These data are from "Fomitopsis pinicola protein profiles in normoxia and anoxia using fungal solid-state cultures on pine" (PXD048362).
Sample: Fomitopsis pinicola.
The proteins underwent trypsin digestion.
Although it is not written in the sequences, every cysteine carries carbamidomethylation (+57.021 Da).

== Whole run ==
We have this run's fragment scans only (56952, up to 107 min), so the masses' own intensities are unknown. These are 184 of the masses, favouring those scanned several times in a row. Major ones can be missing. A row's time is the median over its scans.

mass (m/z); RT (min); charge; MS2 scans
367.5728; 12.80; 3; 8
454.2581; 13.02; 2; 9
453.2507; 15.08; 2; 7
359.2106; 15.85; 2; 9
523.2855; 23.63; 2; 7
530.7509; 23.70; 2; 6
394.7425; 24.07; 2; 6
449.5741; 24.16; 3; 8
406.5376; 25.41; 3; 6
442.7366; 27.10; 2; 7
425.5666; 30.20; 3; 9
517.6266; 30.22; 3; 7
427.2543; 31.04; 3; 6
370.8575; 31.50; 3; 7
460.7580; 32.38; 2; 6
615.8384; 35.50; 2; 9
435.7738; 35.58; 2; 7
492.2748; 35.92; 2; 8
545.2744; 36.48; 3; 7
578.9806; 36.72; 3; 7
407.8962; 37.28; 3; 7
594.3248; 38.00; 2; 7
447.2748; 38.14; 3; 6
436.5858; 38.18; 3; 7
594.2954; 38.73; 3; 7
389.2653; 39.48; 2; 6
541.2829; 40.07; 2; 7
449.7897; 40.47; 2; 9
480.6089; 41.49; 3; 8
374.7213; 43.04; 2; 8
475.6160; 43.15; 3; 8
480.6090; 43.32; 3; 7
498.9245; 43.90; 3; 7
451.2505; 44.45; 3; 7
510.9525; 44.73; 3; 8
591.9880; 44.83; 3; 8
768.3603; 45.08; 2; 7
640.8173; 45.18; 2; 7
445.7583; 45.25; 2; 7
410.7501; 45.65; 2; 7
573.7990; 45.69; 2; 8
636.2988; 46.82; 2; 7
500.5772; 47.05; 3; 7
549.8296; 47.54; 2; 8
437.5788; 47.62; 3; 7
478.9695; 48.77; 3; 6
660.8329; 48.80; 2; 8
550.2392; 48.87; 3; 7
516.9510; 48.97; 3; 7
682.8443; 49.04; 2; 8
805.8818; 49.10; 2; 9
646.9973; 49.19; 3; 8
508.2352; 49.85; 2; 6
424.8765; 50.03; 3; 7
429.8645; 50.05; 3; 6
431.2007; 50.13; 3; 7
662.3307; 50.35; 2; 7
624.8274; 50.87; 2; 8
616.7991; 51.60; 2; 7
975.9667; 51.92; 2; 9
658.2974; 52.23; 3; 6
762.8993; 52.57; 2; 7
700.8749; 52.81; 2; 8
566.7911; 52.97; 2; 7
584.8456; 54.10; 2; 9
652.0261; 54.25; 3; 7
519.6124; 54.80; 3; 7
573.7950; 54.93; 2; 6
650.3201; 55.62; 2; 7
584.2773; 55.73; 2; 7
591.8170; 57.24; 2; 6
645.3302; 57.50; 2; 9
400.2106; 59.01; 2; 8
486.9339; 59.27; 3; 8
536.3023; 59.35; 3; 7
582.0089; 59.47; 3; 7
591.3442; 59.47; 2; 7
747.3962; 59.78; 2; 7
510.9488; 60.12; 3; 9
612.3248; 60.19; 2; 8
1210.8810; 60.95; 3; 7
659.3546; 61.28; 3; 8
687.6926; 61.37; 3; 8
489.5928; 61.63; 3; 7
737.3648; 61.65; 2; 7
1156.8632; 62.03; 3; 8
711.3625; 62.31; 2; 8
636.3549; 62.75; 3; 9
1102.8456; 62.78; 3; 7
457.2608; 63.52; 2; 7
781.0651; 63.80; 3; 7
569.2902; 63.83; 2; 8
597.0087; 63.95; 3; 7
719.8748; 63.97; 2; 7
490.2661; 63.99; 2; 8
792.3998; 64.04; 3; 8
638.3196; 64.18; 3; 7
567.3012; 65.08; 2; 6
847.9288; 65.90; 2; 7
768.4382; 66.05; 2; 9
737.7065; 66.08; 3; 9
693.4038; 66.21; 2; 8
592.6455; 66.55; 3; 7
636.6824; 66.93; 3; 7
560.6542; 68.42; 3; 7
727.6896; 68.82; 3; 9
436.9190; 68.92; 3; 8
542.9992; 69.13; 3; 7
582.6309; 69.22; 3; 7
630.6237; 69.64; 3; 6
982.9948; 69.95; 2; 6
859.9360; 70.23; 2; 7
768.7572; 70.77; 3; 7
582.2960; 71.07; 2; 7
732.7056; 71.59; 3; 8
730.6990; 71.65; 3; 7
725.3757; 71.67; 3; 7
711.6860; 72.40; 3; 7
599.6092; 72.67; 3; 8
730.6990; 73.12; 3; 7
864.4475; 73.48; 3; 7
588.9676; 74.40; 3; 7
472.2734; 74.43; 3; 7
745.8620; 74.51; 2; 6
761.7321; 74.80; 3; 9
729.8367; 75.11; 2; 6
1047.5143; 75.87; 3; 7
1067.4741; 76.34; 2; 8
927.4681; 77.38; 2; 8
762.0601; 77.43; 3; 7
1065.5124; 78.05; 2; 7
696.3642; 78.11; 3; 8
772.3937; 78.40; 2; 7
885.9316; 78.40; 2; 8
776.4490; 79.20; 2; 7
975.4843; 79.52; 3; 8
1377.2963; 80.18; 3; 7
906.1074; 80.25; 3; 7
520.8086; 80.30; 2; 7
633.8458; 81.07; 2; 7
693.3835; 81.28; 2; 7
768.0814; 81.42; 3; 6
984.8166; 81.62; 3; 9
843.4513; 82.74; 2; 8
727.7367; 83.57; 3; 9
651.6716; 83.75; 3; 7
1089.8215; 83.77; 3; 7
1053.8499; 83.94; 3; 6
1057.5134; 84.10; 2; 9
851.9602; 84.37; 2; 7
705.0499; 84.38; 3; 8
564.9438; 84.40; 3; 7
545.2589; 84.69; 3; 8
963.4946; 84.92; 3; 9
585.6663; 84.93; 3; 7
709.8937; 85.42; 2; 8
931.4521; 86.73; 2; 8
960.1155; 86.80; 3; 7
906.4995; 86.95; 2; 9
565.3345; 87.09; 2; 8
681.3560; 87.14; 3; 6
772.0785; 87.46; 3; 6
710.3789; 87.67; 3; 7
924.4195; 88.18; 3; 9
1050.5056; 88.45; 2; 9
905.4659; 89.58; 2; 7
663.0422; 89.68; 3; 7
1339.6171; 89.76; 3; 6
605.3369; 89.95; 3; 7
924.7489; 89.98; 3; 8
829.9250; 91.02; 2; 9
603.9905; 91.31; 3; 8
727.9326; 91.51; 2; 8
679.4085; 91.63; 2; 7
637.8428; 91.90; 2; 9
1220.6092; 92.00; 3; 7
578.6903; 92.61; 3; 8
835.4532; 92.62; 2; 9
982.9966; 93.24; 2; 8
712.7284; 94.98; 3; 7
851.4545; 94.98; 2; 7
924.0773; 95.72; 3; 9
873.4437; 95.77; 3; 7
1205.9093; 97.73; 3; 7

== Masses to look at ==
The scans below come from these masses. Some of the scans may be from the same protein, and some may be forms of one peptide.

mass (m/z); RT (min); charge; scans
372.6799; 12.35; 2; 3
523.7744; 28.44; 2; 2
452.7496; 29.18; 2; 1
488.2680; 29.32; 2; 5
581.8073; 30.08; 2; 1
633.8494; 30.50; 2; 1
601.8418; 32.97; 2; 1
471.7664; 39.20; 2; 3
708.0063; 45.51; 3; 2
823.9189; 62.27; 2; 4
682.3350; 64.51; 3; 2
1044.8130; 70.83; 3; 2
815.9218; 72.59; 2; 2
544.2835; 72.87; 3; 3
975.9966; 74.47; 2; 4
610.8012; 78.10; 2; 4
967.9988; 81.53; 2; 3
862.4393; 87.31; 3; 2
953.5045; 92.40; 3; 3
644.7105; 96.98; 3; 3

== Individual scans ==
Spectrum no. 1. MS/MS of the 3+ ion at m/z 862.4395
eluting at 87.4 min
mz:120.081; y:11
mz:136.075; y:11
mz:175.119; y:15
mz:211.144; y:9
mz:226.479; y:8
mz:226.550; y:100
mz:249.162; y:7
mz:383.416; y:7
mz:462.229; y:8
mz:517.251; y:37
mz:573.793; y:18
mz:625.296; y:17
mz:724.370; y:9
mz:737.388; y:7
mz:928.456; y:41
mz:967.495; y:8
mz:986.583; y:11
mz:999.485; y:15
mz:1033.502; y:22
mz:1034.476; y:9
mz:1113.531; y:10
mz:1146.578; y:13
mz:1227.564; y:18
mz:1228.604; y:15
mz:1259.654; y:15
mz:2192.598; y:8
Interpretation: IPQDLHDVDILVNNAGFVYGTER
Probability correct: 0.99
Source protein: NAD-binding protein (FOMPIDRAFT_158881, S8ELN7, Fomitopsis schrenkii)
Fragment annotation: {"928.456": "y(8)", "517.251": "b(9)++", "1033.502": "b(9)", "1227.564": "y(11)", "573.793": "b(10)++", "625.296": "y(5)", "1259.654": "b(11)", "999.485": "y(9)", "175.119": "y(1)", "1146.578": "b(10)", "120.081": "imm. F", "136.075": "imm. Y", "1113.531": "y(10)", "724.370": "y(6)", "211.144": "b(2)", "462.229": "y(4)"}

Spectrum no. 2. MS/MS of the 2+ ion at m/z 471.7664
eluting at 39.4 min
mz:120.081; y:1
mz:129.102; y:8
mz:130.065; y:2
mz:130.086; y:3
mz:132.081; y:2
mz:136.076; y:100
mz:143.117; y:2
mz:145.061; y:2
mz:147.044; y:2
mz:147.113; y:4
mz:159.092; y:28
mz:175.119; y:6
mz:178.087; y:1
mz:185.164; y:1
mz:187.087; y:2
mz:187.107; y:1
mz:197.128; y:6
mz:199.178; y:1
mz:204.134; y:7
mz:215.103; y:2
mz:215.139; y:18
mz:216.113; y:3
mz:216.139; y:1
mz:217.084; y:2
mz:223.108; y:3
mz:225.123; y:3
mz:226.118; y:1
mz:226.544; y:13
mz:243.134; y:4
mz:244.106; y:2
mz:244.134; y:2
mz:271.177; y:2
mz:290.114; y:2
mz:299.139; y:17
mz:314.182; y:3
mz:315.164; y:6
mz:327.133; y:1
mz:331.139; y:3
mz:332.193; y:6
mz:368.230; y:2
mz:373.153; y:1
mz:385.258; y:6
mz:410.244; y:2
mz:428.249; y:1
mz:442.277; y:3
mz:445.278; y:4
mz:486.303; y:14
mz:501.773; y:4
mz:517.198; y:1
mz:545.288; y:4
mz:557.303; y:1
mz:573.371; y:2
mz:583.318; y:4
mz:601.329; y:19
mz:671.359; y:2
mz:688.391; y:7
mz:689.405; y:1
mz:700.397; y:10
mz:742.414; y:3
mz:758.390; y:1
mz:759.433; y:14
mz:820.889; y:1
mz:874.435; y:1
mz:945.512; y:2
Interpretation: ELVDTPIR
Probability correct: 0.85
Could also be: EIVDTPIR (prob. 0.15)
I/L variants: identical fragment masses.
Source protein: NAD-binding protein (FOMPIDRAFT_158881, S8ELN7, Fomitopsis schrenkii)
Fragment annotation (top candidate): {"601.329": "y(5)", "215.139": "a(2)", "486.303": "y(4)", "700.397": "y(6)", "175.119": "y(1)", "385.258": "y(3)", "243.134": "b(2)", "583.318": "y(5)-H2O", "225.123": "b(2)-H2O", "368.230": "y(3)-NH3", "271.177": "y(2)-NH3"}
Apparently also in the isolation window: YYSGWADKIQGK, 3+, precursor 472.57. Ions: y(1) 147.113, y(2) 204.134, b(2) 327.133, y(3) 332.193, y(4) 445.278, y(5) 573.371, y(7) 759.433, y(8) 945.512

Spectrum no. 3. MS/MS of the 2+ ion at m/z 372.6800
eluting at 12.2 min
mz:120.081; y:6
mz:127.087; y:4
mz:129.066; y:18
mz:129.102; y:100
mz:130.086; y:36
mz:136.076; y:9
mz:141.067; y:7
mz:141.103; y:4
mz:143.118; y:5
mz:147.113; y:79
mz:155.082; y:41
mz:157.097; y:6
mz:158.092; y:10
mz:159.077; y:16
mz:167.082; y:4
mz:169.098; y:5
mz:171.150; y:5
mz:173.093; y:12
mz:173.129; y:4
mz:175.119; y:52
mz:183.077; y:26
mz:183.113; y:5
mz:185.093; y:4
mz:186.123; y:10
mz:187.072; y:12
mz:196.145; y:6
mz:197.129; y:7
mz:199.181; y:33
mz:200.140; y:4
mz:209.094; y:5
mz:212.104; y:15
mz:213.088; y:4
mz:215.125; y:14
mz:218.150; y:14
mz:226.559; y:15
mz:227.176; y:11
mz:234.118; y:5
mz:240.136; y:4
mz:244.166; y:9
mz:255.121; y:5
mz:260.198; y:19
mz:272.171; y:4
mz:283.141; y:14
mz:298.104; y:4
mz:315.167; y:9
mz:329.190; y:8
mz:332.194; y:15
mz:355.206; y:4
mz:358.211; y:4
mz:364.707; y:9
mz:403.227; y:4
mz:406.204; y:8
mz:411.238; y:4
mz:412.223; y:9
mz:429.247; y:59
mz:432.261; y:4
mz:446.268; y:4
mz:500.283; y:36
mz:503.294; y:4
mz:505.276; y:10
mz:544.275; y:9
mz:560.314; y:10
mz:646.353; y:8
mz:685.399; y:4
Interpretation: EADPNAK
Probability correct: 0.99
Source protein: Beta-xylanase (FOMPIDRAFT_114031, S8EHI0, Fomitopsis schrenkii)
Fragment annotation: {"129.102": "y(1)-H2O", "147.113": "y(1)", "429.247": "y(4)", "130.086": "y(1)-NH3", "183.077": "b(2)-H2O", "332.194": "y(3)", "215.125": "y(4)++", "218.150": "y(2)", "283.141": "internal PNA", "173.093": "a(2)", "544.275": "y(5)", "412.223": "y(4)-NH3", "315.167": "y(3)-NH3", "298.104": "b(3)-H2O", "200.140": "y(2)-H2O", "411.238": "y(4)-H2O"}

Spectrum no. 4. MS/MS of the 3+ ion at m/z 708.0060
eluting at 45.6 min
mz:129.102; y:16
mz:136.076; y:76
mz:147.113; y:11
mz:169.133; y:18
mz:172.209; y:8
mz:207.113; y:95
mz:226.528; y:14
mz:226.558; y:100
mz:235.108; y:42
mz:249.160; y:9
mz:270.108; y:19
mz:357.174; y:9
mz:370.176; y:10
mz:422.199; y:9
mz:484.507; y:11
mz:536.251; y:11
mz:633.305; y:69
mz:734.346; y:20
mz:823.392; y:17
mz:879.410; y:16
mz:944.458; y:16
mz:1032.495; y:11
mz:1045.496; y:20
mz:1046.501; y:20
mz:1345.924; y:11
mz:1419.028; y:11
Interpretation: AYLENSQHFGQITPGNSMK
Probability correct: 0.90
Source protein: Beta-xylanase (FOMPIDRAFT_114031, S8EHI0, Fomitopsis schrenkii)
Fragment annotation: {"207.113": "a(2)", "136.076": "imm. Y", "633.305": "y(6)", "235.108": "b(2)", "734.346": "y(7)", "823.392": "y(15)++", "879.410": "b(16)++", "944.458": "y(17)++", "129.102": "y(1)-H2O", "147.113": "y(1)", "536.251": "y(5)", "370.176": "internal TPGN"}

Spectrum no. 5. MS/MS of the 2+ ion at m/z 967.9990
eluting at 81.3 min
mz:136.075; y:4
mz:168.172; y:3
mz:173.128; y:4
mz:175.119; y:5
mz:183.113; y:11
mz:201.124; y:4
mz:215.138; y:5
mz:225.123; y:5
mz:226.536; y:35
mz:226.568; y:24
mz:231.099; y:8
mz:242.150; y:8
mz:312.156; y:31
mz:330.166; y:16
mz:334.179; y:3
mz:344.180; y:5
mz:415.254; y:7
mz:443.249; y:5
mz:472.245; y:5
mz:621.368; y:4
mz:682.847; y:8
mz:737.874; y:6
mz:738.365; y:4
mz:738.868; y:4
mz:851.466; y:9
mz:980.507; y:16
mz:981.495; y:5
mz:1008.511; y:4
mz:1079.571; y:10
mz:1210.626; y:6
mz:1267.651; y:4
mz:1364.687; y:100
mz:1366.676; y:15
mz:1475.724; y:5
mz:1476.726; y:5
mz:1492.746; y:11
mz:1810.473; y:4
Interpretation: VTEIQPGMVETEFSIVR
Probability correct: 0.99
Source protein: NAD-binding protein (FOMPIDRAFT_158881, S8ELN7, Fomitopsis schrenkii)
Fragment annotation: {"1364.687": "y(12)", "312.156": "b(3)-H2O", "330.166": "b(3)", "980.507": "y(8)", "1492.746": "y(13)", "183.113": "b(2)-H2O", "1079.571": "y(9)", "851.466": "y(7)", "242.150": "internal IQ", "682.847": "y(12)++", "231.099": "internal TE", "415.254": "a(4)", "1210.626": "y(10)", "737.874": "y(13)-H2O++", "1476.726": "y(13)-NH3 iso1", "1475.724": "y(13)-NH3", "443.249": "b(4)", "175.119": "y(1)", "344.180": "internal TEI", "173.128": "a(2)", "738.868": "y(13)-NH3++ iso1", "738.365": "y(13)-NH3++", "201.124": "b(2)", "621.368": "y(5)", "1267.651": "y(11)"}

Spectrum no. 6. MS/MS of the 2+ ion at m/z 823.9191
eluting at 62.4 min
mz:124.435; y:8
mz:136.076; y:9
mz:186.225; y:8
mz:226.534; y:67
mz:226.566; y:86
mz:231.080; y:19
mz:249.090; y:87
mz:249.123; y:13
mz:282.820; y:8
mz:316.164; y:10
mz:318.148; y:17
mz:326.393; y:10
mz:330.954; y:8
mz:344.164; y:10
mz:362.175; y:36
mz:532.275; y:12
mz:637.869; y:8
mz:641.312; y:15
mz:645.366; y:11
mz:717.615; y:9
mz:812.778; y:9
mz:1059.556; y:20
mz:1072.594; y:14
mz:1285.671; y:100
Interpretation: M(+15.99)TLPETAELLEQQK
Probability correct: 0.90
Source protein: Beta-xylanase (FOMPIDRAFT_114031, S8EHI0, Fomitopsis schrenkii)
Fragment annotation: {"1285.671": "y(11)", "249.090": "b(2)", "362.175": "b(3)", "1059.556": "y(9)", "231.080": "b(2)-H2O", "641.312": "internal PETAEL", "532.275": "y(4)", "645.366": "y(5)", "344.164": "b(3)-H2O"}

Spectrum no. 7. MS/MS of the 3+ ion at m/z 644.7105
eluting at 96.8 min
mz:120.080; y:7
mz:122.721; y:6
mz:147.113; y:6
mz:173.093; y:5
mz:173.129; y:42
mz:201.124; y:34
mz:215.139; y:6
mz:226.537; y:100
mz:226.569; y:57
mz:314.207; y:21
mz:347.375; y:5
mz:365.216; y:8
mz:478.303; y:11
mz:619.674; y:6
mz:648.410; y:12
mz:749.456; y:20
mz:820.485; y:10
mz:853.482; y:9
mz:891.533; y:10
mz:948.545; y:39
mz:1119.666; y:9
Interpretation: TVLITGASAGIGAATAVLFAK
Probability correct: 0.99
Source protein: NAD-binding protein (FOMPIDRAFT_158881, S8ELN7, Fomitopsis schrenkii)
Fragment annotation: {"173.129": "a(2)", "948.545": "y(10)", "201.124": "b(2)", "314.207": "b(3)", "749.456": "y(7)", "648.410": "y(6)", "478.303": "y(4)", "820.485": "y(8)", "891.533": "y(9)", "853.482": "b(10)-H2O", "365.216": "y(3)", "120.080": "imm. F", "215.139": "internal IT", "147.113": "y(1)", "173.093": "internal AT"}

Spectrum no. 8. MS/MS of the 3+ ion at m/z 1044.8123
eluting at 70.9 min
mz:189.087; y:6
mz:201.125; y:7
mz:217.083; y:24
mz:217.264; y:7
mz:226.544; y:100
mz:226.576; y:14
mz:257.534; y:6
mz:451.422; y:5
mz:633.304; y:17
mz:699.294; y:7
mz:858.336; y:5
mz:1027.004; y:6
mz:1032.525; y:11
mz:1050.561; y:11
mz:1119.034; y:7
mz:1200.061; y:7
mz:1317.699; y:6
Interpretation: SELSDTTYNAYLENSQHFGQITPGNSMK
Probability correct: 0.60
Source protein: Beta-xylanase (FOMPIDRAFT_114031, S8EHI0, Fomitopsis schrenkii), if the peptide is right
Fragment annotation: {"217.083": "b(2)", "633.304": "y(6)", "1032.525": "y(10)", "1200.061": "b(21)++", "189.087": "a(2)"}

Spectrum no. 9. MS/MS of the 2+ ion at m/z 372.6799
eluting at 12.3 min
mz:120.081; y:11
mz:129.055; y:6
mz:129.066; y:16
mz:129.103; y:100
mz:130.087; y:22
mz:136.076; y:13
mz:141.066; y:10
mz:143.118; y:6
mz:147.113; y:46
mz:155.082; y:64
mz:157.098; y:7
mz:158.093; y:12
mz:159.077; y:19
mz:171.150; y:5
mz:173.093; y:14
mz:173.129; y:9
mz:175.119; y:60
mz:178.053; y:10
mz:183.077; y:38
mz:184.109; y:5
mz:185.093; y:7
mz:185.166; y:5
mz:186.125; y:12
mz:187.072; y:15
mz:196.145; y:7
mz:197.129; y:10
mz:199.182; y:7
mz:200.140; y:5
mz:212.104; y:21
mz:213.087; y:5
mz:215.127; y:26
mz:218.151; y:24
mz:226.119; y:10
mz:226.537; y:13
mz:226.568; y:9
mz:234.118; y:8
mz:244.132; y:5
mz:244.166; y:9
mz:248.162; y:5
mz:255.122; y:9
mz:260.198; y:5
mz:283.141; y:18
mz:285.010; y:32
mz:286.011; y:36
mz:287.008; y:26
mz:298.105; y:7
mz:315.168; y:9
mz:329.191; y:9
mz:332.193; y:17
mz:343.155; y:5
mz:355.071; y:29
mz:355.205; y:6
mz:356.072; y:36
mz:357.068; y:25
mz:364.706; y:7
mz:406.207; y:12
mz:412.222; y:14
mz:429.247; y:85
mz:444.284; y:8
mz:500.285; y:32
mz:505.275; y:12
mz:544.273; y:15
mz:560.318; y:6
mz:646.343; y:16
The same precursor as scan 3 and at about the same time. Recurring here: scan 3's y(1), y(2), y(3), y(4), y(4)++ and y(5).
Interpretation: EADPNAK
Probability correct: 0.99
Source protein: Beta-xylanase (FOMPIDRAFT_114031, S8EHI0, Fomitopsis schrenkii)
Fragment annotation: {"129.103": "y(1)-H2O", "429.247": "y(4)", "147.113": "y(1)", "183.077": "b(2)-H2O", "215.127": "y(4)++", "218.151": "y(2)", "130.087": "y(1)-NH3", "283.141": "internal PNA", "332.193": "y(3)", "544.273": "y(5)", "173.093": "a(2)", "412.222": "y(4)-NH3", "315.168": "y(3)-NH3", "298.105": "b(3)-H2O", "200.140": "y(2)-H2O"}

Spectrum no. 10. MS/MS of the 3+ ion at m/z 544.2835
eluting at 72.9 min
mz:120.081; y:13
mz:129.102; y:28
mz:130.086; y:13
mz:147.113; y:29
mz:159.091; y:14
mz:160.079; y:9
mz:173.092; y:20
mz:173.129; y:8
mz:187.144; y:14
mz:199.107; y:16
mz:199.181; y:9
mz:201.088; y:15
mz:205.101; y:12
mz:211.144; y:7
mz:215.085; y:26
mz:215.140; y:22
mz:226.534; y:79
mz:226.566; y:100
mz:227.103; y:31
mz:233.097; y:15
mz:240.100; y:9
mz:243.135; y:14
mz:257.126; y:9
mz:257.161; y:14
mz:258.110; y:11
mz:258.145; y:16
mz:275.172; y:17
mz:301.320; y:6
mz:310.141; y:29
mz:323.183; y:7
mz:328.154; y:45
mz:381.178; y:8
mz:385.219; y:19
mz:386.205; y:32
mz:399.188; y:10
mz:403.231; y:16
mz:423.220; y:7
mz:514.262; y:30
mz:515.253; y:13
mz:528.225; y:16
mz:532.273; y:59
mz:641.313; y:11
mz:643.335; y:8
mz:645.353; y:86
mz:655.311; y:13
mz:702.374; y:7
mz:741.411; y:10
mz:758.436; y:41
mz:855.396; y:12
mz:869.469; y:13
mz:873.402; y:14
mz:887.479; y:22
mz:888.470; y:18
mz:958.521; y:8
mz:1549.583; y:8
Against scan 6, the neutral mass is about 15.99 Da lighter. The peaks in common include that scan's y(4) and y(5). Moved by the same mass: scan 6's b(2) to 233.097.
Interpretation: MTLPETAELLEQQK
Probability correct: 0.99
Source protein: Beta-xylanase (FOMPIDRAFT_114031, S8EHI0, Fomitopsis schrenkii)
Fragment annotation: {"645.353": "y(5)", "532.273": "y(4)", "758.436": "y(6)", "386.205": "y(3)-NH3", "227.103": "internal PE", "514.262": "y(4)-H2O", "147.113": "y(1)", "129.102": "y(1)-H2O", "215.085": "b(2)-H2O", "887.479": "y(7)", "215.140": "internal TL", "173.092": "internal TA", "385.219": "y(3)-H2O", "275.172": "y(2)", "403.231": "y(3)", "258.145": "y(2)-NH3", "199.107": "internal PE-CO", "233.097": "b(2)", "201.088": "internal AE", "187.144": "internal TL-CO", "243.135": "internal EL", "257.161": "y(2)-H2O", "873.402": "b(8)", "130.086": "y(1)-NH3", "655.311": "b(6)-H2O", "869.469": "y(7)-H2O", "855.396": "b(8)-H2O", "205.101": "a(2)", "258.110": "internal EQ", "641.313": "internal PETAEL", "399.188": "internal PETA", "741.411": "y(6)-NH3", "257.126": "internal QQ", "240.100": "internal EQ-H2O", "958.521": "y(8)", "643.335": "y(11)++", "211.144": "internal LP", "323.183": "y(5)++"}

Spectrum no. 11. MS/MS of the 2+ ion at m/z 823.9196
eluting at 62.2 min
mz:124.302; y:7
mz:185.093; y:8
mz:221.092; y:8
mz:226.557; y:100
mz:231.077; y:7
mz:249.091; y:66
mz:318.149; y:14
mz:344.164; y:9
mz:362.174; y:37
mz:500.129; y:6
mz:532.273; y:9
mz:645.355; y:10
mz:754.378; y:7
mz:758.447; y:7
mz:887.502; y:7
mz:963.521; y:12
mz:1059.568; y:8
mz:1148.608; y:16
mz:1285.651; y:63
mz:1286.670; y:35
The same precursor as scan 6 and at about the same time. Recurring here: scan 6's b(2), b(3), y(4), y(5), y(9) and y(11).
Interpretation: M(+15.99)TLPETAELLEQQK
Probability correct: 0.90
Source protein: Beta-xylanase (FOMPIDRAFT_114031, S8EHI0, Fomitopsis schrenkii)
Fragment annotation: {"249.091": "b(2)", "1285.651": "y(11)", "362.174": "b(3)", "645.355": "y(5)", "532.273": "y(4)", "344.164": "b(3)-H2O", "1059.568": "y(9)", "185.093": "b(2)-CH4SO", "221.092": "a(2)", "231.077": "b(2)-H2O", "758.447": "y(6)"}

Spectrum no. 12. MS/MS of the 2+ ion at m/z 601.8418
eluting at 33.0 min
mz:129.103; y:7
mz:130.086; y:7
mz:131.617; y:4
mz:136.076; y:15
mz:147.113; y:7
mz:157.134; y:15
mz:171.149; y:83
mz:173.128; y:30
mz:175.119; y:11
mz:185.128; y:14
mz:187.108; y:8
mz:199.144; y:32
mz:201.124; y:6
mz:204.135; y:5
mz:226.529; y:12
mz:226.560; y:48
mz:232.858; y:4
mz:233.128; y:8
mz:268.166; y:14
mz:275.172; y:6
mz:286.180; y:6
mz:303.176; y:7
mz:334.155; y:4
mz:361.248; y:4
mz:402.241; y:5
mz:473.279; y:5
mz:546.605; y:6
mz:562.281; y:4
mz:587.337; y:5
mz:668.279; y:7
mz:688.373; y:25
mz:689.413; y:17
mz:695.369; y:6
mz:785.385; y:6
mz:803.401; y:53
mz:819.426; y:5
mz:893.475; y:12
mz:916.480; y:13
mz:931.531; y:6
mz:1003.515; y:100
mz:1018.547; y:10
Interpretation: LASGNAGSALTIK
Probability correct: 0.90
Source protein: SUN domain-containing protein (FOMPIDRAFT_1138713, S8EMY1, Fomitopsis schrenkii)
Fragment annotation: {"689.413": "y(7)", "157.134": "a(2)", "185.128": "b(2)", "1018.547": "y(11)", "129.103": "y(1)-H2O", "147.113": "y(1)", "130.086": "y(1)-NH3", "931.531": "y(10)", "361.248": "y(3)"}
Apparently also in the isolation window: VVSIDTNAVQR, 2+, precursor 601.33. Ions: y(1) 175.119, b(2) 199.144, y(2) 303.176, y(6) 688.373, y(7) 803.401, y(8) 916.480, y(9) 1003.515

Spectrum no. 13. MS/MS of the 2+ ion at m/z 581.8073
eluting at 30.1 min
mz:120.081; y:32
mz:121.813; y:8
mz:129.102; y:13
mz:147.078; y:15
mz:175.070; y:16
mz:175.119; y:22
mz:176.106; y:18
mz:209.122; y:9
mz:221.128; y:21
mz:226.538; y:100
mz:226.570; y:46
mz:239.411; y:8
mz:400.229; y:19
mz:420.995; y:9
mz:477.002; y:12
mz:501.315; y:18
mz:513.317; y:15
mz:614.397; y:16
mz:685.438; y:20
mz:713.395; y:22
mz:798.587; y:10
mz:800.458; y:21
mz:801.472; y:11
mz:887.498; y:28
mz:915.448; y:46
Interpretation: SSTSDAIQVVR
Probability correct: 0.99
Source protein: SUN domain-containing protein (FOMPIDRAFT_1138713, S8EMY1, Fomitopsis schrenkii)
Fragment annotation: {"887.498": "y(8)", "175.119": "y(1)", "800.458": "y(7)", "685.438": "y(6)", "501.315": "y(4)", "175.070": "b(2)", "614.397": "y(5)", "147.078": "a(2)"}

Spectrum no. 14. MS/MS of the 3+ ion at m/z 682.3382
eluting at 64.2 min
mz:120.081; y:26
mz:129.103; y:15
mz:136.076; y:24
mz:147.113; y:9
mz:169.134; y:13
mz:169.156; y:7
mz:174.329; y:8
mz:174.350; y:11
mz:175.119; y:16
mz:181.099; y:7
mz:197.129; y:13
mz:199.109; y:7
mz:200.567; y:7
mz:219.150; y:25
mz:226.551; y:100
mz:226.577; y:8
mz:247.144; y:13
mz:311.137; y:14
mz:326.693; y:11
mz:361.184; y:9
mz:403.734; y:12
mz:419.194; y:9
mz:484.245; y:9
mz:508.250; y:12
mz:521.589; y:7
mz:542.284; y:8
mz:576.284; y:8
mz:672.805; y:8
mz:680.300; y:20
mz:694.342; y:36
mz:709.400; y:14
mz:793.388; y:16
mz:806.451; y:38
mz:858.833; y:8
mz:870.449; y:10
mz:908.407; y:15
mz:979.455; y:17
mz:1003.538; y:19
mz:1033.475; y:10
Interpretation: TPYKPPDAPVADLGDFADR
Probability correct: 0.99
Source protein: SUN domain-containing protein (FOMPIDRAFT_1138713, S8EMY1, Fomitopsis schrenkii)
Fragment annotation: {"120.081": "imm. F", "136.076": "imm. Y", "680.300": "y(6)", "979.455": "y(9)", "793.388": "y(7)", "175.119": "y(1)", "908.407": "y(8)", "508.250": "y(4)", "870.449": "b(8)", "361.184": "y(3)", "484.245": "b(9)++", "672.805": "y(13)-NH3++", "181.099": "y(3)++", "199.109": "b(2)"}

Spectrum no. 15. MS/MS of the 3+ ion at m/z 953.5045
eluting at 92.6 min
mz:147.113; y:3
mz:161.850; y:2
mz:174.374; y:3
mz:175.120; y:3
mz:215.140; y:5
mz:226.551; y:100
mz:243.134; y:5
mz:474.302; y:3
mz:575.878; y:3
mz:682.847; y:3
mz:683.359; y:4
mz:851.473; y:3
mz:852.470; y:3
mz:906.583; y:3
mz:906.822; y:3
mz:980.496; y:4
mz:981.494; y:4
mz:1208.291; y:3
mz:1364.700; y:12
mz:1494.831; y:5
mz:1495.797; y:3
Relative to scan 5, the neutral mass is about 923.51 Da heavier. The peaks in common include scan 5's y(1), y(7), y(8), y(12) and y(12)++.
Interpretation: ELVDTPIRVTEIQPGMVETEFSIVR
Probability correct: 0.90
Source protein: NAD-binding protein (FOMPIDRAFT_158881, S8ELN7, Fomitopsis schrenkii)
Fragment annotation: {"1364.700": "y(12)", "243.134": "b(2)", "1494.831": "b(13)", "215.140": "a(2)", "981.494": "y(8) iso1", "980.496": "y(8)", "682.847": "y(12)++", "175.120": "y(1)", "851.473": "y(7)", "474.302": "y(4)"}

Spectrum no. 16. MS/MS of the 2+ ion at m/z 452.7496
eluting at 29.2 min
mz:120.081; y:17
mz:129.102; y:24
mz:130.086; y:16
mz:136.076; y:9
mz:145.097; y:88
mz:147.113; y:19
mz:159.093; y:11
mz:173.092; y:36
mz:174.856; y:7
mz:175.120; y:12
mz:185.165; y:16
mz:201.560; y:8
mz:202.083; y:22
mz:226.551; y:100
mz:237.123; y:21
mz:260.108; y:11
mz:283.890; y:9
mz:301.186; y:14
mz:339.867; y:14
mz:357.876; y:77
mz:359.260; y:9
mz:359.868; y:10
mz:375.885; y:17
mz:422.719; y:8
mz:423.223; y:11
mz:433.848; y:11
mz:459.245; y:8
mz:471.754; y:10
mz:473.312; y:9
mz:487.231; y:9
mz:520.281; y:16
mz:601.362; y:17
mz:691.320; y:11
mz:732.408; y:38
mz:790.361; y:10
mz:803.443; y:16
Interpretation: TAMQNLVK
Probability correct: 0.99
Source protein: Beta-xylanase (FOMPIDRAFT_114031, S8EHI0, Fomitopsis schrenkii)
Fragment annotation: {"145.097": "a(2)", "732.408": "y(6)", "173.092": "b(2)", "129.102": "y(1)-H2O", "147.113": "y(1)", "601.362": "y(5)", "803.443": "y(7)", "130.086": "y(1)-NH3", "301.186": "y(5)++", "473.312": "y(4)", "359.260": "y(3)", "487.231": "internal MQNL"}

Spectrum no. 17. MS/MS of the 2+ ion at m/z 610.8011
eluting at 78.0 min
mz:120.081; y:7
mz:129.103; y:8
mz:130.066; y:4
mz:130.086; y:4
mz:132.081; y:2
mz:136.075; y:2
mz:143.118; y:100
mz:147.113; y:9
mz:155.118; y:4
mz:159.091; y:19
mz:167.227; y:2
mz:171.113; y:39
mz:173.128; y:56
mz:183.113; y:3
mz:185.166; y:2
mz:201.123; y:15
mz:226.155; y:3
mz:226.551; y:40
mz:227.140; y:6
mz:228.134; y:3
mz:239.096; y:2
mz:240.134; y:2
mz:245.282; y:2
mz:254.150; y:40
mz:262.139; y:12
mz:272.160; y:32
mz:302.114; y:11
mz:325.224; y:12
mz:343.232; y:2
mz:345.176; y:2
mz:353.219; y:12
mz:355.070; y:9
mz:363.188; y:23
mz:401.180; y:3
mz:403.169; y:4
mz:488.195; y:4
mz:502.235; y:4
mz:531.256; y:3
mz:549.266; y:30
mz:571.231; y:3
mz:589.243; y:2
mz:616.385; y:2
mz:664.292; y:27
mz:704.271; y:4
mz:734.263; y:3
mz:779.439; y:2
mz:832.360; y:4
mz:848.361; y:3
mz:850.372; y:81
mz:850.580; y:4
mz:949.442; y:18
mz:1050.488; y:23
Interpretation: GITVWDWTDK
Probability correct: 0.99
Source protein: Beta-xylanase (FOMPIDRAFT_114031, S8EHI0, Fomitopsis schrenkii)
Fragment annotation: {"143.118": "a(2)", "850.372": "y(6)", "173.128": "internal TV-CO", "254.150": "b(3)-H2O", "171.113": "b(2)", "272.160": "b(3)", "549.266": "y(4)", "664.292": "y(5)", "1050.488": "y(8)", "363.188": "y(3)", "159.091": "imm. W", "949.442": "y(7)", "201.123": "internal TV", "262.139": "y(2)", "353.219": "b(4)-H2O", "302.114": "internal WD", "147.113": "y(1)", "129.103": "y(1)-H2O", "488.195": "internal WDW", "130.086": "y(1)-NH3", "832.360": "y(6)-H2O", "531.256": "y(4)-H2O", "401.180": "internal VWD", "183.113": "internal TV-H2O", "589.243": "internal WDWT", "345.176": "y(3)-H2O"}

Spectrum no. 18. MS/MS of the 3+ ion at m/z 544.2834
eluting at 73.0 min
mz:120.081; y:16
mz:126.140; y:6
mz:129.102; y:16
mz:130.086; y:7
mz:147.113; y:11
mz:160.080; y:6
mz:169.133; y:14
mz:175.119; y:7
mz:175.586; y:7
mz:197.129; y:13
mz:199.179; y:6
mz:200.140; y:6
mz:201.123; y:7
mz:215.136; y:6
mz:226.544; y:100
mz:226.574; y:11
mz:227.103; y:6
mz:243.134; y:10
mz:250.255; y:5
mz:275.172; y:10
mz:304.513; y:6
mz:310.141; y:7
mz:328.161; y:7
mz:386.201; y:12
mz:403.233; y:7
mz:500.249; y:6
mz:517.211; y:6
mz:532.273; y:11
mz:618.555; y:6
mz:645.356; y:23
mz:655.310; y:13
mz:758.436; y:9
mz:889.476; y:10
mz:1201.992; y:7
Same precursor as scan 10 and at about the same time. Shared peaks include that scan's y(1), y(2), y(3), y(4), y(5) and y(6).
Interpretation: MTLPETAELLEQQK
Probability correct: 0.90
Source protein: Beta-xylanase (FOMPIDRAFT_114031, S8EHI0, Fomitopsis schrenkii)
Fragment annotation: {"645.356": "y(5)", "129.102": "y(1)-H2O", "655.310": "b(6)-H2O", "386.201": "y(3)-NH3", "147.113": "y(1)", "532.273": "y(4)", "275.172": "y(2)", "758.436": "y(6)", "403.233": "y(3)", "130.086": "y(1)-NH3"}

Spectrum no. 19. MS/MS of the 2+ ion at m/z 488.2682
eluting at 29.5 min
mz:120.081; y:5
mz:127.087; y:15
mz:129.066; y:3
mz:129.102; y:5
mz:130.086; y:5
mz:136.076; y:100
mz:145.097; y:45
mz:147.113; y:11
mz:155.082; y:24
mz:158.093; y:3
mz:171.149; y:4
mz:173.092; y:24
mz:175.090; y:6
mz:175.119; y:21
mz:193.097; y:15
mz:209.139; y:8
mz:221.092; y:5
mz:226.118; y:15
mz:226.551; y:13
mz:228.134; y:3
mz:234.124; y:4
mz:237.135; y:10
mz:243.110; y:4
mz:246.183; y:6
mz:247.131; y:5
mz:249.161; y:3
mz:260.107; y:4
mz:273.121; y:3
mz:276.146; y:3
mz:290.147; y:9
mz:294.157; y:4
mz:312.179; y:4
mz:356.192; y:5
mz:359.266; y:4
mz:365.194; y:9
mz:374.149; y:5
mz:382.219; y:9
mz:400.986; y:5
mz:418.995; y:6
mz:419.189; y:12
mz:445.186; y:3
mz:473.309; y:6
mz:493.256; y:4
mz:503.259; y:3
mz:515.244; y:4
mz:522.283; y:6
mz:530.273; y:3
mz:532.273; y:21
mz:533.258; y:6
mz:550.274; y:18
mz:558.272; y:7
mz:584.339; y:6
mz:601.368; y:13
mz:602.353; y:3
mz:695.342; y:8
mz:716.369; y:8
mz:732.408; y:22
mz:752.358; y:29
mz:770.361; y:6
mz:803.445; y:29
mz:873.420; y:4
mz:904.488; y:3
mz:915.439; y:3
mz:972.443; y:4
Relative to scan 16, this peptide measures about 71.04 Da heavier. Recurring here: that scan's y(1), y(3), y(4), y(5), y(6) and y(7).
Interpretation: ATAMQNLVK
Probability correct: 0.99
Source protein: Beta-xylanase (FOMPIDRAFT_114031, S8EHI0, Fomitopsis schrenkii)
Fragment annotation: {"145.097": "a(2)", "803.445": "y(7)", "173.092": "b(2)", "155.082": "b(2)-H2O", "732.408": "y(6)", "226.118": "b(3)-H2O", "601.368": "y(5)", "147.113": "y(1)", "584.339": "y(5)-NH3", "246.183": "y(2)", "473.309": "y(4)", "129.102": "y(1)-H2O", "130.086": "y(1)-NH3", "356.192": "internal QNL", "374.149": "internal MQN", "359.266": "y(3)", "904.488": "y(8)", "445.186": "internal AMQN"}
Apparently also in the isolation window: HVGAQGYGYLEDR, 3+, precursor 488.90. Ions: y(1) 175.119, b(2) 237.135, y(2) 290.147, b(3) 294.157, b(4) 365.194, y(3) 419.189, b(5) 493.256, y(4) 532.273, b(6) 550.274, y(6) 752.358, b(8) 770.361, y(8) 972.443

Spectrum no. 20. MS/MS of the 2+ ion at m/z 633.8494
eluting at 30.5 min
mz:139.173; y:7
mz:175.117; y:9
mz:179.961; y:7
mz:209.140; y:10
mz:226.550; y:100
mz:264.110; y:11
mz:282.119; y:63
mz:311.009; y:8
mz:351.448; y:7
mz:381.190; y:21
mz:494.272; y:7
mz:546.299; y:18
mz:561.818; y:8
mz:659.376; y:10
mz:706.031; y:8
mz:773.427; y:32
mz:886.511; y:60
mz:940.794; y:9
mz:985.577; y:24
Interpretation: SGHVINLGSVAGR
Probability correct: 0.99
Source protein: NAD-binding protein (FOMPIDRAFT_158881, S8ELN7, Fomitopsis schrenkii)
Fragment annotation: {"282.119": "b(3)", "886.511": "y(9)", "773.427": "y(8)", "985.577": "y(10)", "381.190": "b(4)", "546.299": "y(6)", "264.110": "b(3)-H2O", "659.376": "y(7)", "175.117": "y(1)", "561.818": "y(11)++", "494.272": "b(5)"}

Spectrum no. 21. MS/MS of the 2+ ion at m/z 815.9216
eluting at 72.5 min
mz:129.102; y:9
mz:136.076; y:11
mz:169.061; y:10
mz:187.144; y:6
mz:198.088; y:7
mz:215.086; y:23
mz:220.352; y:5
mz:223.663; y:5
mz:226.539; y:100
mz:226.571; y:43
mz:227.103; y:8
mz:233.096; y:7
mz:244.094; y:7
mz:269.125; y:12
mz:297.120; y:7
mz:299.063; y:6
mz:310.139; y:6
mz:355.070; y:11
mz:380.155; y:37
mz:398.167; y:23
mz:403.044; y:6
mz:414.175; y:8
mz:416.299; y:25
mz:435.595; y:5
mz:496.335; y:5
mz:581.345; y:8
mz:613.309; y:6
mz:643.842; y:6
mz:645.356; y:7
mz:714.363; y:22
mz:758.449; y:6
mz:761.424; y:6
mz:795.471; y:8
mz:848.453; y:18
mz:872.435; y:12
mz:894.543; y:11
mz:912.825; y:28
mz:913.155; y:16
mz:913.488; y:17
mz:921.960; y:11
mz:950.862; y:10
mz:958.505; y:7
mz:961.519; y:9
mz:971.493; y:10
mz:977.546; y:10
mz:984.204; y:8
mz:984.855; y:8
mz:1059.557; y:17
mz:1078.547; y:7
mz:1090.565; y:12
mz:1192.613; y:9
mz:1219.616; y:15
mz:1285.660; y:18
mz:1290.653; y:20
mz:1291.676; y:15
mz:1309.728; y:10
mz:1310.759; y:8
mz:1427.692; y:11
Same neutral mass as scan 10, at another charge and at about the same time. Recurring here: scan 10's b(2), y(5), y(6) and y(8).
Interpretation: MTLPETAELLEQQK
Probability correct: 0.90
Source protein: Beta-xylanase (FOMPIDRAFT_114031, S8EHI0, Fomitopsis schrenkii)
Fragment annotation: {"215.086": "b(2)-H2O", "1285.660": "y(11)", "1059.557": "y(9)", "129.102": "y(1)-H2O", "645.356": "y(5)", "958.505": "y(8)", "233.096": "b(2)", "758.449": "y(6)"}

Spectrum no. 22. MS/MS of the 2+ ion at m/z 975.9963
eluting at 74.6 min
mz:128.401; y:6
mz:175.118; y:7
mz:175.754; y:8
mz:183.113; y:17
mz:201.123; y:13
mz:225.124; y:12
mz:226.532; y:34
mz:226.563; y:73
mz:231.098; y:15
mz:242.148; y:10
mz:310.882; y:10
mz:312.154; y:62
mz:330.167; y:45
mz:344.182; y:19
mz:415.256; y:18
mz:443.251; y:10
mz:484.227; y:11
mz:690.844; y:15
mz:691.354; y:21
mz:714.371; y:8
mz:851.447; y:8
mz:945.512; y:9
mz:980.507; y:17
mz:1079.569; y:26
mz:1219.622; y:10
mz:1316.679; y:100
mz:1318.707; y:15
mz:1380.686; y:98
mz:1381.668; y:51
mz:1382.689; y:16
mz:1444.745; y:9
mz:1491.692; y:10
Compared with scan 5, this peptide measures about 15.99 Da heavier. Recurring here: scan 5's b(2), b(3), b(4), y(1), y(7), y(8) and y(9). Moved by the same mass, divided by the ion's charge: that scan's y(12) to 1380.686, y(12)++ to 690.844.
Interpretation: VTEIQPGM(+15.99)VETEFSIVR
Probability correct: 0.99
Source protein: NAD-binding protein (FOMPIDRAFT_158881, S8ELN7, Fomitopsis schrenkii)
Fragment annotation: {"1316.679": "y(12)-CH4SO", "1380.686": "y(12)", "312.154": "b(3)-H2O", "330.167": "b(3)", "1079.569": "y(9)", "344.182": "internal TEI", "415.256": "a(4)", "980.507": "y(8)", "183.113": "b(2)-H2O", "231.098": "internal TE", "690.844": "y(12)++", "201.123": "b(2)", "1491.692": "y(13)-NH3", "242.148": "internal IQ", "443.251": "b(4)", "1444.745": "y(13)-CH4SO", "851.447": "y(7)", "175.118": "y(1)"}

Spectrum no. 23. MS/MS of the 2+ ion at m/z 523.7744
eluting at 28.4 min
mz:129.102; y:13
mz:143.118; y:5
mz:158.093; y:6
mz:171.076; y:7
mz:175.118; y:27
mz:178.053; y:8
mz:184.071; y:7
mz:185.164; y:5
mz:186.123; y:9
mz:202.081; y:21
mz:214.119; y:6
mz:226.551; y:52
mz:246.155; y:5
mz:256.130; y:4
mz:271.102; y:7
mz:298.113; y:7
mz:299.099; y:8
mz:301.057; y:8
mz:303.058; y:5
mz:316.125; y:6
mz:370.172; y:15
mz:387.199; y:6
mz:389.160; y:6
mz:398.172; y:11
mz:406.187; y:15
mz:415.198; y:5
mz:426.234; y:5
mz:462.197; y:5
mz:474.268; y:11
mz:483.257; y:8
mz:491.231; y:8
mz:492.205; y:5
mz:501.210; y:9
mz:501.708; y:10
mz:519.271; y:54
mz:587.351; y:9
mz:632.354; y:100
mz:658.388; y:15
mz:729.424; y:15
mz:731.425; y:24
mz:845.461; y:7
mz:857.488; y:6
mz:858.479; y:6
Interpretation: GGSNVILCAR
Probability correct: 0.99
Source protein: NAD-binding protein (FOMPIDRAFT_158881, S8ELN7, Fomitopsis schrenkii)
Fragment annotation: {"632.354": "y(5)", "519.271": "y(4)", "175.118": "y(1)", "731.425": "y(6)", "202.081": "b(3)", "406.187": "y(3)", "398.172": "b(5)-NH3", "186.123": "internal NV-CO", "299.099": "b(4)-NH3", "184.071": "b(3)-H2O", "298.113": "b(4)-H2O", "845.461": "y(7)", "158.093": "y(1)-NH3", "389.160": "y(3)-NH3", "387.199": "a(5)", "214.119": "internal NV", "316.125": "b(4)", "415.198": "b(5)", "246.155": "y(2)"}
Apparently also in the isolation window: STQAALLADR, 2+, precursor 523.29. Ions: y(4) 474.268, y(5) 587.351, y(6) 658.388, y(7) 729.424, y(8) 857.488

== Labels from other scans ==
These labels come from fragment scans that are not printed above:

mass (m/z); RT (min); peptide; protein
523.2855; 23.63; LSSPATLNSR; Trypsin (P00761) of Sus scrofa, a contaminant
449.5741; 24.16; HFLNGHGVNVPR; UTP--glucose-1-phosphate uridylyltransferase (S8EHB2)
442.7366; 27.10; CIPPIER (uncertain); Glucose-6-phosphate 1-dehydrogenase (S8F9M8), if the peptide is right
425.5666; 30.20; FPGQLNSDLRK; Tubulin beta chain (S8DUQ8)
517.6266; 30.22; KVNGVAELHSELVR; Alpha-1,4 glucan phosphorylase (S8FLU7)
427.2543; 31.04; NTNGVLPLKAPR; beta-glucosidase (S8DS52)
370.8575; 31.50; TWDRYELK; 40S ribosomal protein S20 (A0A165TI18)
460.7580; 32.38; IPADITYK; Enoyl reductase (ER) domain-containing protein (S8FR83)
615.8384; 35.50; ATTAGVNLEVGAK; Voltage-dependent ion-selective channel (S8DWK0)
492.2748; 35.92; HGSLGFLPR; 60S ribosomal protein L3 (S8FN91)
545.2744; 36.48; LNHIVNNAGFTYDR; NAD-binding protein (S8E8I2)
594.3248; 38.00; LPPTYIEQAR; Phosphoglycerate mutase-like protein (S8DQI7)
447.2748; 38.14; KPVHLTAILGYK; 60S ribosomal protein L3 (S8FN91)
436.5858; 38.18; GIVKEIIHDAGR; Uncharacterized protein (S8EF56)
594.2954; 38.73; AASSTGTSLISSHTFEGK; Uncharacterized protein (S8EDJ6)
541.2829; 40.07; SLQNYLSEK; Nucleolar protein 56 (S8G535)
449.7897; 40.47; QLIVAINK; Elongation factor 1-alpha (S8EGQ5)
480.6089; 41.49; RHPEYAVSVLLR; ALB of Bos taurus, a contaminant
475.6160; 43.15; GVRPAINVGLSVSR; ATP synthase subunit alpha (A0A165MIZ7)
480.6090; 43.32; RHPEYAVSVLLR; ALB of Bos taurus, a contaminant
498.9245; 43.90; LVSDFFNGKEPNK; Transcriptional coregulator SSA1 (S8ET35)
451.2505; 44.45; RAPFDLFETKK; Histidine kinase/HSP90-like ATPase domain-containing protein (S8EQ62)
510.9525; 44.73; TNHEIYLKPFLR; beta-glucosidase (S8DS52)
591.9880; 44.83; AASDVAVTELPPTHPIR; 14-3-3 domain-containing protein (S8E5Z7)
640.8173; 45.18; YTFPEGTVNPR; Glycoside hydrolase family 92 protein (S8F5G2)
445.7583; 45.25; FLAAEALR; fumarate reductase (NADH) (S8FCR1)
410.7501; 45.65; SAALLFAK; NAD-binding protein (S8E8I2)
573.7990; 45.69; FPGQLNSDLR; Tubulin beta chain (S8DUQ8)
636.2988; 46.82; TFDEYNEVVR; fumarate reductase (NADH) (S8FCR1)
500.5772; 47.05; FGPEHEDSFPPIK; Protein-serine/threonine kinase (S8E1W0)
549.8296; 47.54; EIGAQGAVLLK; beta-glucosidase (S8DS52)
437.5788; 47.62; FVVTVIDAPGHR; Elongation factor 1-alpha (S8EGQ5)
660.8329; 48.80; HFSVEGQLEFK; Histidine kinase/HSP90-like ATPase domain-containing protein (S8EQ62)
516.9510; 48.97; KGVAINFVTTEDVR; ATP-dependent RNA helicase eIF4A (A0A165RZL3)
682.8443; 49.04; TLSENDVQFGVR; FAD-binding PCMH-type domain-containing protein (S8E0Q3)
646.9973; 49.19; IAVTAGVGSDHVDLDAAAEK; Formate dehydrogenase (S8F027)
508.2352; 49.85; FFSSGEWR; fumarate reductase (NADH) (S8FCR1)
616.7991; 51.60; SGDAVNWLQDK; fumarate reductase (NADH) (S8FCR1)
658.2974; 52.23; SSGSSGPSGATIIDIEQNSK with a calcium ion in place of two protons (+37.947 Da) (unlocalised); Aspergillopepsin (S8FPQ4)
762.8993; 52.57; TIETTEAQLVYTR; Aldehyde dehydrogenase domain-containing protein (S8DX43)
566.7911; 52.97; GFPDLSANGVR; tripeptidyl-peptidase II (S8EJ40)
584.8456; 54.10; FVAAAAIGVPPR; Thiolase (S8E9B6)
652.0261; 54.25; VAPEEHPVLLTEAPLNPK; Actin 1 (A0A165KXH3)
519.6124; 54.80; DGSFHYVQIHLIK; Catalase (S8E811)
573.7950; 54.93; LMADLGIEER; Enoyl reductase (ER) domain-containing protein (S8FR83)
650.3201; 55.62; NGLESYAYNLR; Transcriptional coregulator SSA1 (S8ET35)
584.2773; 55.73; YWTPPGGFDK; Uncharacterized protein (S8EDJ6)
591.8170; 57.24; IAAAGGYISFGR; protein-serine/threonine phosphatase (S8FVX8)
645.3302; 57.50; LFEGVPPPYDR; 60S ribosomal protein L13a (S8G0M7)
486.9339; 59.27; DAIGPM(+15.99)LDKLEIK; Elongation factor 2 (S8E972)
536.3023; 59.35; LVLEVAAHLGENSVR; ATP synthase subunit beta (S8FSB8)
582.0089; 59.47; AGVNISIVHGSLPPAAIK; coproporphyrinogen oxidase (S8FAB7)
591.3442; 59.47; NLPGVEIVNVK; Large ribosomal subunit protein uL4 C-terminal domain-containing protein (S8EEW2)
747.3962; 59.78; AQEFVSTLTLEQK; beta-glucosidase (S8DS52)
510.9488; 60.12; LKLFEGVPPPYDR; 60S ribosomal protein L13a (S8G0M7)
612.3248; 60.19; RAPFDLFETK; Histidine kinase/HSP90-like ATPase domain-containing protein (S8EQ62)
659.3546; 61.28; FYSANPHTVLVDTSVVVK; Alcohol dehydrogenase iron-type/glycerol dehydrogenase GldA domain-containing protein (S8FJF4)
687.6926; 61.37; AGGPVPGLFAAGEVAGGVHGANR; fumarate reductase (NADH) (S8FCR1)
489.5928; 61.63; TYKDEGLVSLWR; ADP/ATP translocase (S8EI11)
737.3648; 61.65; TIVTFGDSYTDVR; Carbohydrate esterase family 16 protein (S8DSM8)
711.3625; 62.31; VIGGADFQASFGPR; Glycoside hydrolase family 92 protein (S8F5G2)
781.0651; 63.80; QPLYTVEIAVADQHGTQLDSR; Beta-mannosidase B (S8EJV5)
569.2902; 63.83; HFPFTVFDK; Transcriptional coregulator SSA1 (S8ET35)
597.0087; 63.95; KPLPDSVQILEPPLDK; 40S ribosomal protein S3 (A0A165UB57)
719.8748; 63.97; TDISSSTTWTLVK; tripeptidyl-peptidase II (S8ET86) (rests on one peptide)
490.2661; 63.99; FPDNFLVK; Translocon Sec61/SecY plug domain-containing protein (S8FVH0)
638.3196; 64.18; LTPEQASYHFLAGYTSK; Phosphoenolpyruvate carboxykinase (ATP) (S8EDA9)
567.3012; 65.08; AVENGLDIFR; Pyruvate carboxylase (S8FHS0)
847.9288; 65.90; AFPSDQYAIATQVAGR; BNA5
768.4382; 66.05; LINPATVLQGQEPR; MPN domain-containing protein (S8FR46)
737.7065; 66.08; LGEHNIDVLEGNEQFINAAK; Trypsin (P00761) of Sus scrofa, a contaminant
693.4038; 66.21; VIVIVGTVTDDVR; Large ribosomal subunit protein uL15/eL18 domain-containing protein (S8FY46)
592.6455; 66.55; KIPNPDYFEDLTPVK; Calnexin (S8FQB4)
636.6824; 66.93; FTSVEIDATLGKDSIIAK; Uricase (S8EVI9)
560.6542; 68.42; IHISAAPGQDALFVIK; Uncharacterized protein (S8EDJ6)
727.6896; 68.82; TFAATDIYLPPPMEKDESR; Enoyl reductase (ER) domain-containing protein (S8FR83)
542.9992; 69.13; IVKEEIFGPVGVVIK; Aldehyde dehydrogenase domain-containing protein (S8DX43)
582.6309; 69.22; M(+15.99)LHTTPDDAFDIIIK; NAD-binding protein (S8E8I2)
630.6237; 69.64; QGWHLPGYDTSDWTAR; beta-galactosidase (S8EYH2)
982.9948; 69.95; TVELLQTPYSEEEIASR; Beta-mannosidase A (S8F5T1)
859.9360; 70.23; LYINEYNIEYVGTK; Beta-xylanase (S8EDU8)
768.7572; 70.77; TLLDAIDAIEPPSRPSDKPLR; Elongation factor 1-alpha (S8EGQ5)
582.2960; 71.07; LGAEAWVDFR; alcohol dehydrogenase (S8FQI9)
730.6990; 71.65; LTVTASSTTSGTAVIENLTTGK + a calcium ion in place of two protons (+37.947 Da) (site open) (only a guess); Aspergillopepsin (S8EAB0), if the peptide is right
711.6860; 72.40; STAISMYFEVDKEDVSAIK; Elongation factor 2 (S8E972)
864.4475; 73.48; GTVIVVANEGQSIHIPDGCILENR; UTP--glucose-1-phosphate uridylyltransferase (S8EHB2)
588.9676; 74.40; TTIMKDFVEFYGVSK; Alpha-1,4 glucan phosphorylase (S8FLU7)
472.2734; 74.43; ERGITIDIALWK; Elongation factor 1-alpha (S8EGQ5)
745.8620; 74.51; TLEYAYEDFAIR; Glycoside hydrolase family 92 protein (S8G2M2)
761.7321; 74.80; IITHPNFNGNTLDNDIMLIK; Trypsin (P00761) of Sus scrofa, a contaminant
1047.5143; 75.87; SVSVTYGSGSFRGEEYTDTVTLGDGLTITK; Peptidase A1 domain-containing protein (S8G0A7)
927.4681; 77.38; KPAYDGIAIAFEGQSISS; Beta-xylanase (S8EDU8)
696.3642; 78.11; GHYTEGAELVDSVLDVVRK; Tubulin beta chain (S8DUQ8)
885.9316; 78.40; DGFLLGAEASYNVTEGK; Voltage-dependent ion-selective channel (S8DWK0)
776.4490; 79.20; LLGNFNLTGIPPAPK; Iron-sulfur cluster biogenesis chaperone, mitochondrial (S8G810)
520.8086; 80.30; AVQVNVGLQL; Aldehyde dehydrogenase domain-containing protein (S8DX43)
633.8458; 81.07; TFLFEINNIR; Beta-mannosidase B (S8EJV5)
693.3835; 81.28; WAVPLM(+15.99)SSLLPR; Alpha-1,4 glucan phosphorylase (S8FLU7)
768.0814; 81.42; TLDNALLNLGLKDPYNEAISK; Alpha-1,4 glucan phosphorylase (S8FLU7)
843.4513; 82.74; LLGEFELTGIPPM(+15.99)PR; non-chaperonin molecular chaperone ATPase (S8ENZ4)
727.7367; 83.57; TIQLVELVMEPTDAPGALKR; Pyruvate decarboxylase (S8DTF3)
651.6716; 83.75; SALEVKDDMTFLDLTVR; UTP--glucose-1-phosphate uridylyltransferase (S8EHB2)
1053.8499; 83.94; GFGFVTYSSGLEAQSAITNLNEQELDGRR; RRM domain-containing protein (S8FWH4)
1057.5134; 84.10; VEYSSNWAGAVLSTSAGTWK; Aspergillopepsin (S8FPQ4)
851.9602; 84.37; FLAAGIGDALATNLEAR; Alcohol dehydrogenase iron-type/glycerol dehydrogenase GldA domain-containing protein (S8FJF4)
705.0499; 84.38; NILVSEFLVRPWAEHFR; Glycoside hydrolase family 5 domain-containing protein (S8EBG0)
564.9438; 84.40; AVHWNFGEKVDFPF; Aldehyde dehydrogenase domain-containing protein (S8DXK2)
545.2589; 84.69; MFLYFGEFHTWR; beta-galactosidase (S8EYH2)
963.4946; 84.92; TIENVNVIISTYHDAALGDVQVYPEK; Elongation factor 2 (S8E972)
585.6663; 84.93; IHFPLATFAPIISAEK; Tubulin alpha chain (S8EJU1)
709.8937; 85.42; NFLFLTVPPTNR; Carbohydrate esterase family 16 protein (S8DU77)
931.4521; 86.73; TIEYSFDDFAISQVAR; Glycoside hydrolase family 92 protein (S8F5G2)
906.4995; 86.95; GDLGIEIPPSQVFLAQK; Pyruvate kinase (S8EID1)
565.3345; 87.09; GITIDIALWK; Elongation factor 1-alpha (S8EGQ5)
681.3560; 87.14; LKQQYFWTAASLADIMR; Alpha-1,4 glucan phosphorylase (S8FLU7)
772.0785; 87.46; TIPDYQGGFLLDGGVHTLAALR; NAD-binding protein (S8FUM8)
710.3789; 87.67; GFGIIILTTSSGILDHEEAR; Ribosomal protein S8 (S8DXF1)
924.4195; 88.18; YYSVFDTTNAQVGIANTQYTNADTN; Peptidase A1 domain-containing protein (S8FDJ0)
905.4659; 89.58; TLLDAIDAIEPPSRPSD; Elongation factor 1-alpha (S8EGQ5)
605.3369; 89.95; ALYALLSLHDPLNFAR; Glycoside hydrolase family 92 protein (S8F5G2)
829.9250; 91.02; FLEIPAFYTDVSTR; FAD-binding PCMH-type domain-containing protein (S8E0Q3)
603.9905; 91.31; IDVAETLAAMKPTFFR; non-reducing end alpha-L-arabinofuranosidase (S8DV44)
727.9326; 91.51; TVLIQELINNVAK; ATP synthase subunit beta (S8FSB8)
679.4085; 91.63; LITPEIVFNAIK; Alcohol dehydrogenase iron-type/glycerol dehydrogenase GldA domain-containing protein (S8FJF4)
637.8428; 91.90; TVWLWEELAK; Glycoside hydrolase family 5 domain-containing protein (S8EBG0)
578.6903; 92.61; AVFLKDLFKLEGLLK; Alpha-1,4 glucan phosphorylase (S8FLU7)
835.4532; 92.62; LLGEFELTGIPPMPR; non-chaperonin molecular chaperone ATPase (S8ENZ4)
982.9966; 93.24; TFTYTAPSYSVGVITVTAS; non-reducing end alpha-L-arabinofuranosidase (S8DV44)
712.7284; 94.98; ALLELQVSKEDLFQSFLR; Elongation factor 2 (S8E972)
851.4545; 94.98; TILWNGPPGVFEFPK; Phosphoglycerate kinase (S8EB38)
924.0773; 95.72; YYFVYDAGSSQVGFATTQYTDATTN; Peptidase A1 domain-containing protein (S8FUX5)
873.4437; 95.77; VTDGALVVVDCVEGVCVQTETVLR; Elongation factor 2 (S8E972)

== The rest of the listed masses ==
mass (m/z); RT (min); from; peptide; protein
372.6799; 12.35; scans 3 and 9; EADPNAK; Beta-xylanase (S8EHI0)
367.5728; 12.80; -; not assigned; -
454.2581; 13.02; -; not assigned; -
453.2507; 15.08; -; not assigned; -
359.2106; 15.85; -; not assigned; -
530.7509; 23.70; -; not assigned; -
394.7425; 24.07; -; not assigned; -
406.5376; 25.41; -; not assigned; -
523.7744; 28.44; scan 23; GGSNVILCAR; NAD-binding protein (S8ELN7)
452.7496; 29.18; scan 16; TAMQNLVK; Beta-xylanase (S8EHI0)
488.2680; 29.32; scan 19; ATAMQNLVK; Beta-xylanase (S8EHI0)
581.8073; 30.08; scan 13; SSTSDAIQVVR; SUN domain-containing protein (S8EMY1)
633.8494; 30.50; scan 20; SGHVINLGSVAGR; NAD-binding protein (S8ELN7)
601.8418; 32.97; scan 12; LASGNAGSALTIK; SUN domain-containing protein (S8EMY1)
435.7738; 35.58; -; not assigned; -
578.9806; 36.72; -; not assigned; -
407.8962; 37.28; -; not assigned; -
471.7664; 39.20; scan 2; ELVDTPIR; NAD-binding protein (S8ELN7)
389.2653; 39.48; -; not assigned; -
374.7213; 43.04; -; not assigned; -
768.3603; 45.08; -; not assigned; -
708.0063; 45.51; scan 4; AYLENSQHFGQITPGNSMK; Beta-xylanase (S8EHI0)
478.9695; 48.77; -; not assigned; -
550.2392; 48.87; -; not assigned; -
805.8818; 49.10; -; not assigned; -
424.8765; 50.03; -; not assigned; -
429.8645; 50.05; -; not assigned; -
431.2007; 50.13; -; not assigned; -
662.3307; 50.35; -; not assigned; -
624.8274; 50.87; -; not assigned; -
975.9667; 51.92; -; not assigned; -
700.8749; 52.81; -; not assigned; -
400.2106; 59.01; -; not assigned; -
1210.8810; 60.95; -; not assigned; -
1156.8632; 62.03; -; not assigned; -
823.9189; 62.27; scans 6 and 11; M(+15.99)TLPETAELLEQQK; Beta-xylanase (S8EHI0)
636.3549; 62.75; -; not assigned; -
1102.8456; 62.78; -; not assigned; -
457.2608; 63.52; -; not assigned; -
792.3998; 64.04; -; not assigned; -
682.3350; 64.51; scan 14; TPYKPPDAPVADLGDFADR; SUN domain-containing protein (S8EMY1)
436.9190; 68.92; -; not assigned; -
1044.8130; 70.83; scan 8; SELSDTTYNAYLENSQHFGQITPGNSMK (uncertain); Beta-xylanase (S8EHI0), if the peptide is right
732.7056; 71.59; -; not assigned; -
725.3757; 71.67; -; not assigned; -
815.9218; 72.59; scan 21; MTLPETAELLEQQK; Beta-xylanase (S8EHI0)
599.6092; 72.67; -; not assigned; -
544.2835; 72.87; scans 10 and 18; MTLPETAELLEQQK; Beta-xylanase (S8EHI0)
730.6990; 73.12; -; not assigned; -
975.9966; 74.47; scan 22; VTEIQPGM(+15.99)VETEFSIVR; NAD-binding protein (S8ELN7)
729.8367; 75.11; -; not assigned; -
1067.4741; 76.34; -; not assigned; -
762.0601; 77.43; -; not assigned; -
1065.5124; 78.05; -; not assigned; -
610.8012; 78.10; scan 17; GITVWDWTDK; Beta-xylanase (S8EHI0)
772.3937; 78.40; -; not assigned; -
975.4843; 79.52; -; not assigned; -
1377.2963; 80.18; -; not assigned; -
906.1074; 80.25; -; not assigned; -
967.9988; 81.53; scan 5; VTEIQPGMVETEFSIVR; NAD-binding protein (S8ELN7)
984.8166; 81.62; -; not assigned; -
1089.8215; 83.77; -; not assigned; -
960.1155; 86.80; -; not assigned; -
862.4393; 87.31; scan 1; IPQDLHDVDILVNNAGFVYGTER; NAD-binding protein (S8ELN7)
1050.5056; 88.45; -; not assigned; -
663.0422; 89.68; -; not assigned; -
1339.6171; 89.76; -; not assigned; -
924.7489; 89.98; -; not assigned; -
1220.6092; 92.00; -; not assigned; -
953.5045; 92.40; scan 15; ELVDTPIRVTEIQPGMVETEFSIVR; NAD-binding protein (S8ELN7)
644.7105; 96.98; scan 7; TVLITGASAGIGAATAVLFAK; NAD-binding protein (S8ELN7)
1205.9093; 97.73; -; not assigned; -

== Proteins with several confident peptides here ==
- Scans 1, 2, 5, 7, 15, 20, 22 and 23: 7 peptides of NAD-binding protein (FOMPIDRAFT_158881, S8ELN7, Fomitopsis schrenkii). These scans cover residues 42-72, 119-141, 177-189 and 215-239 of its 299 residues.
- Scans 3, 4, 6, 9, 10, 11, 16, 17, 18, 19 and 21: 6 peptides of Beta-xylanase (FOMPIDRAFT_114031, S8EHI0, Fomitopsis schrenkii). These scans cover residues 71-89, 176-182, 198-206, 256-269 and 279-288 of its 328 residues. Scan 8 may belong here too.
- Scans 12, 13 and 14: 3 peptides of SUN domain-containing protein (FOMPIDRAFT_1138713, S8EMY1, Fomitopsis schrenkii). These scans cover residues 524-542, 598-608 and 683-695 of its 960 residues.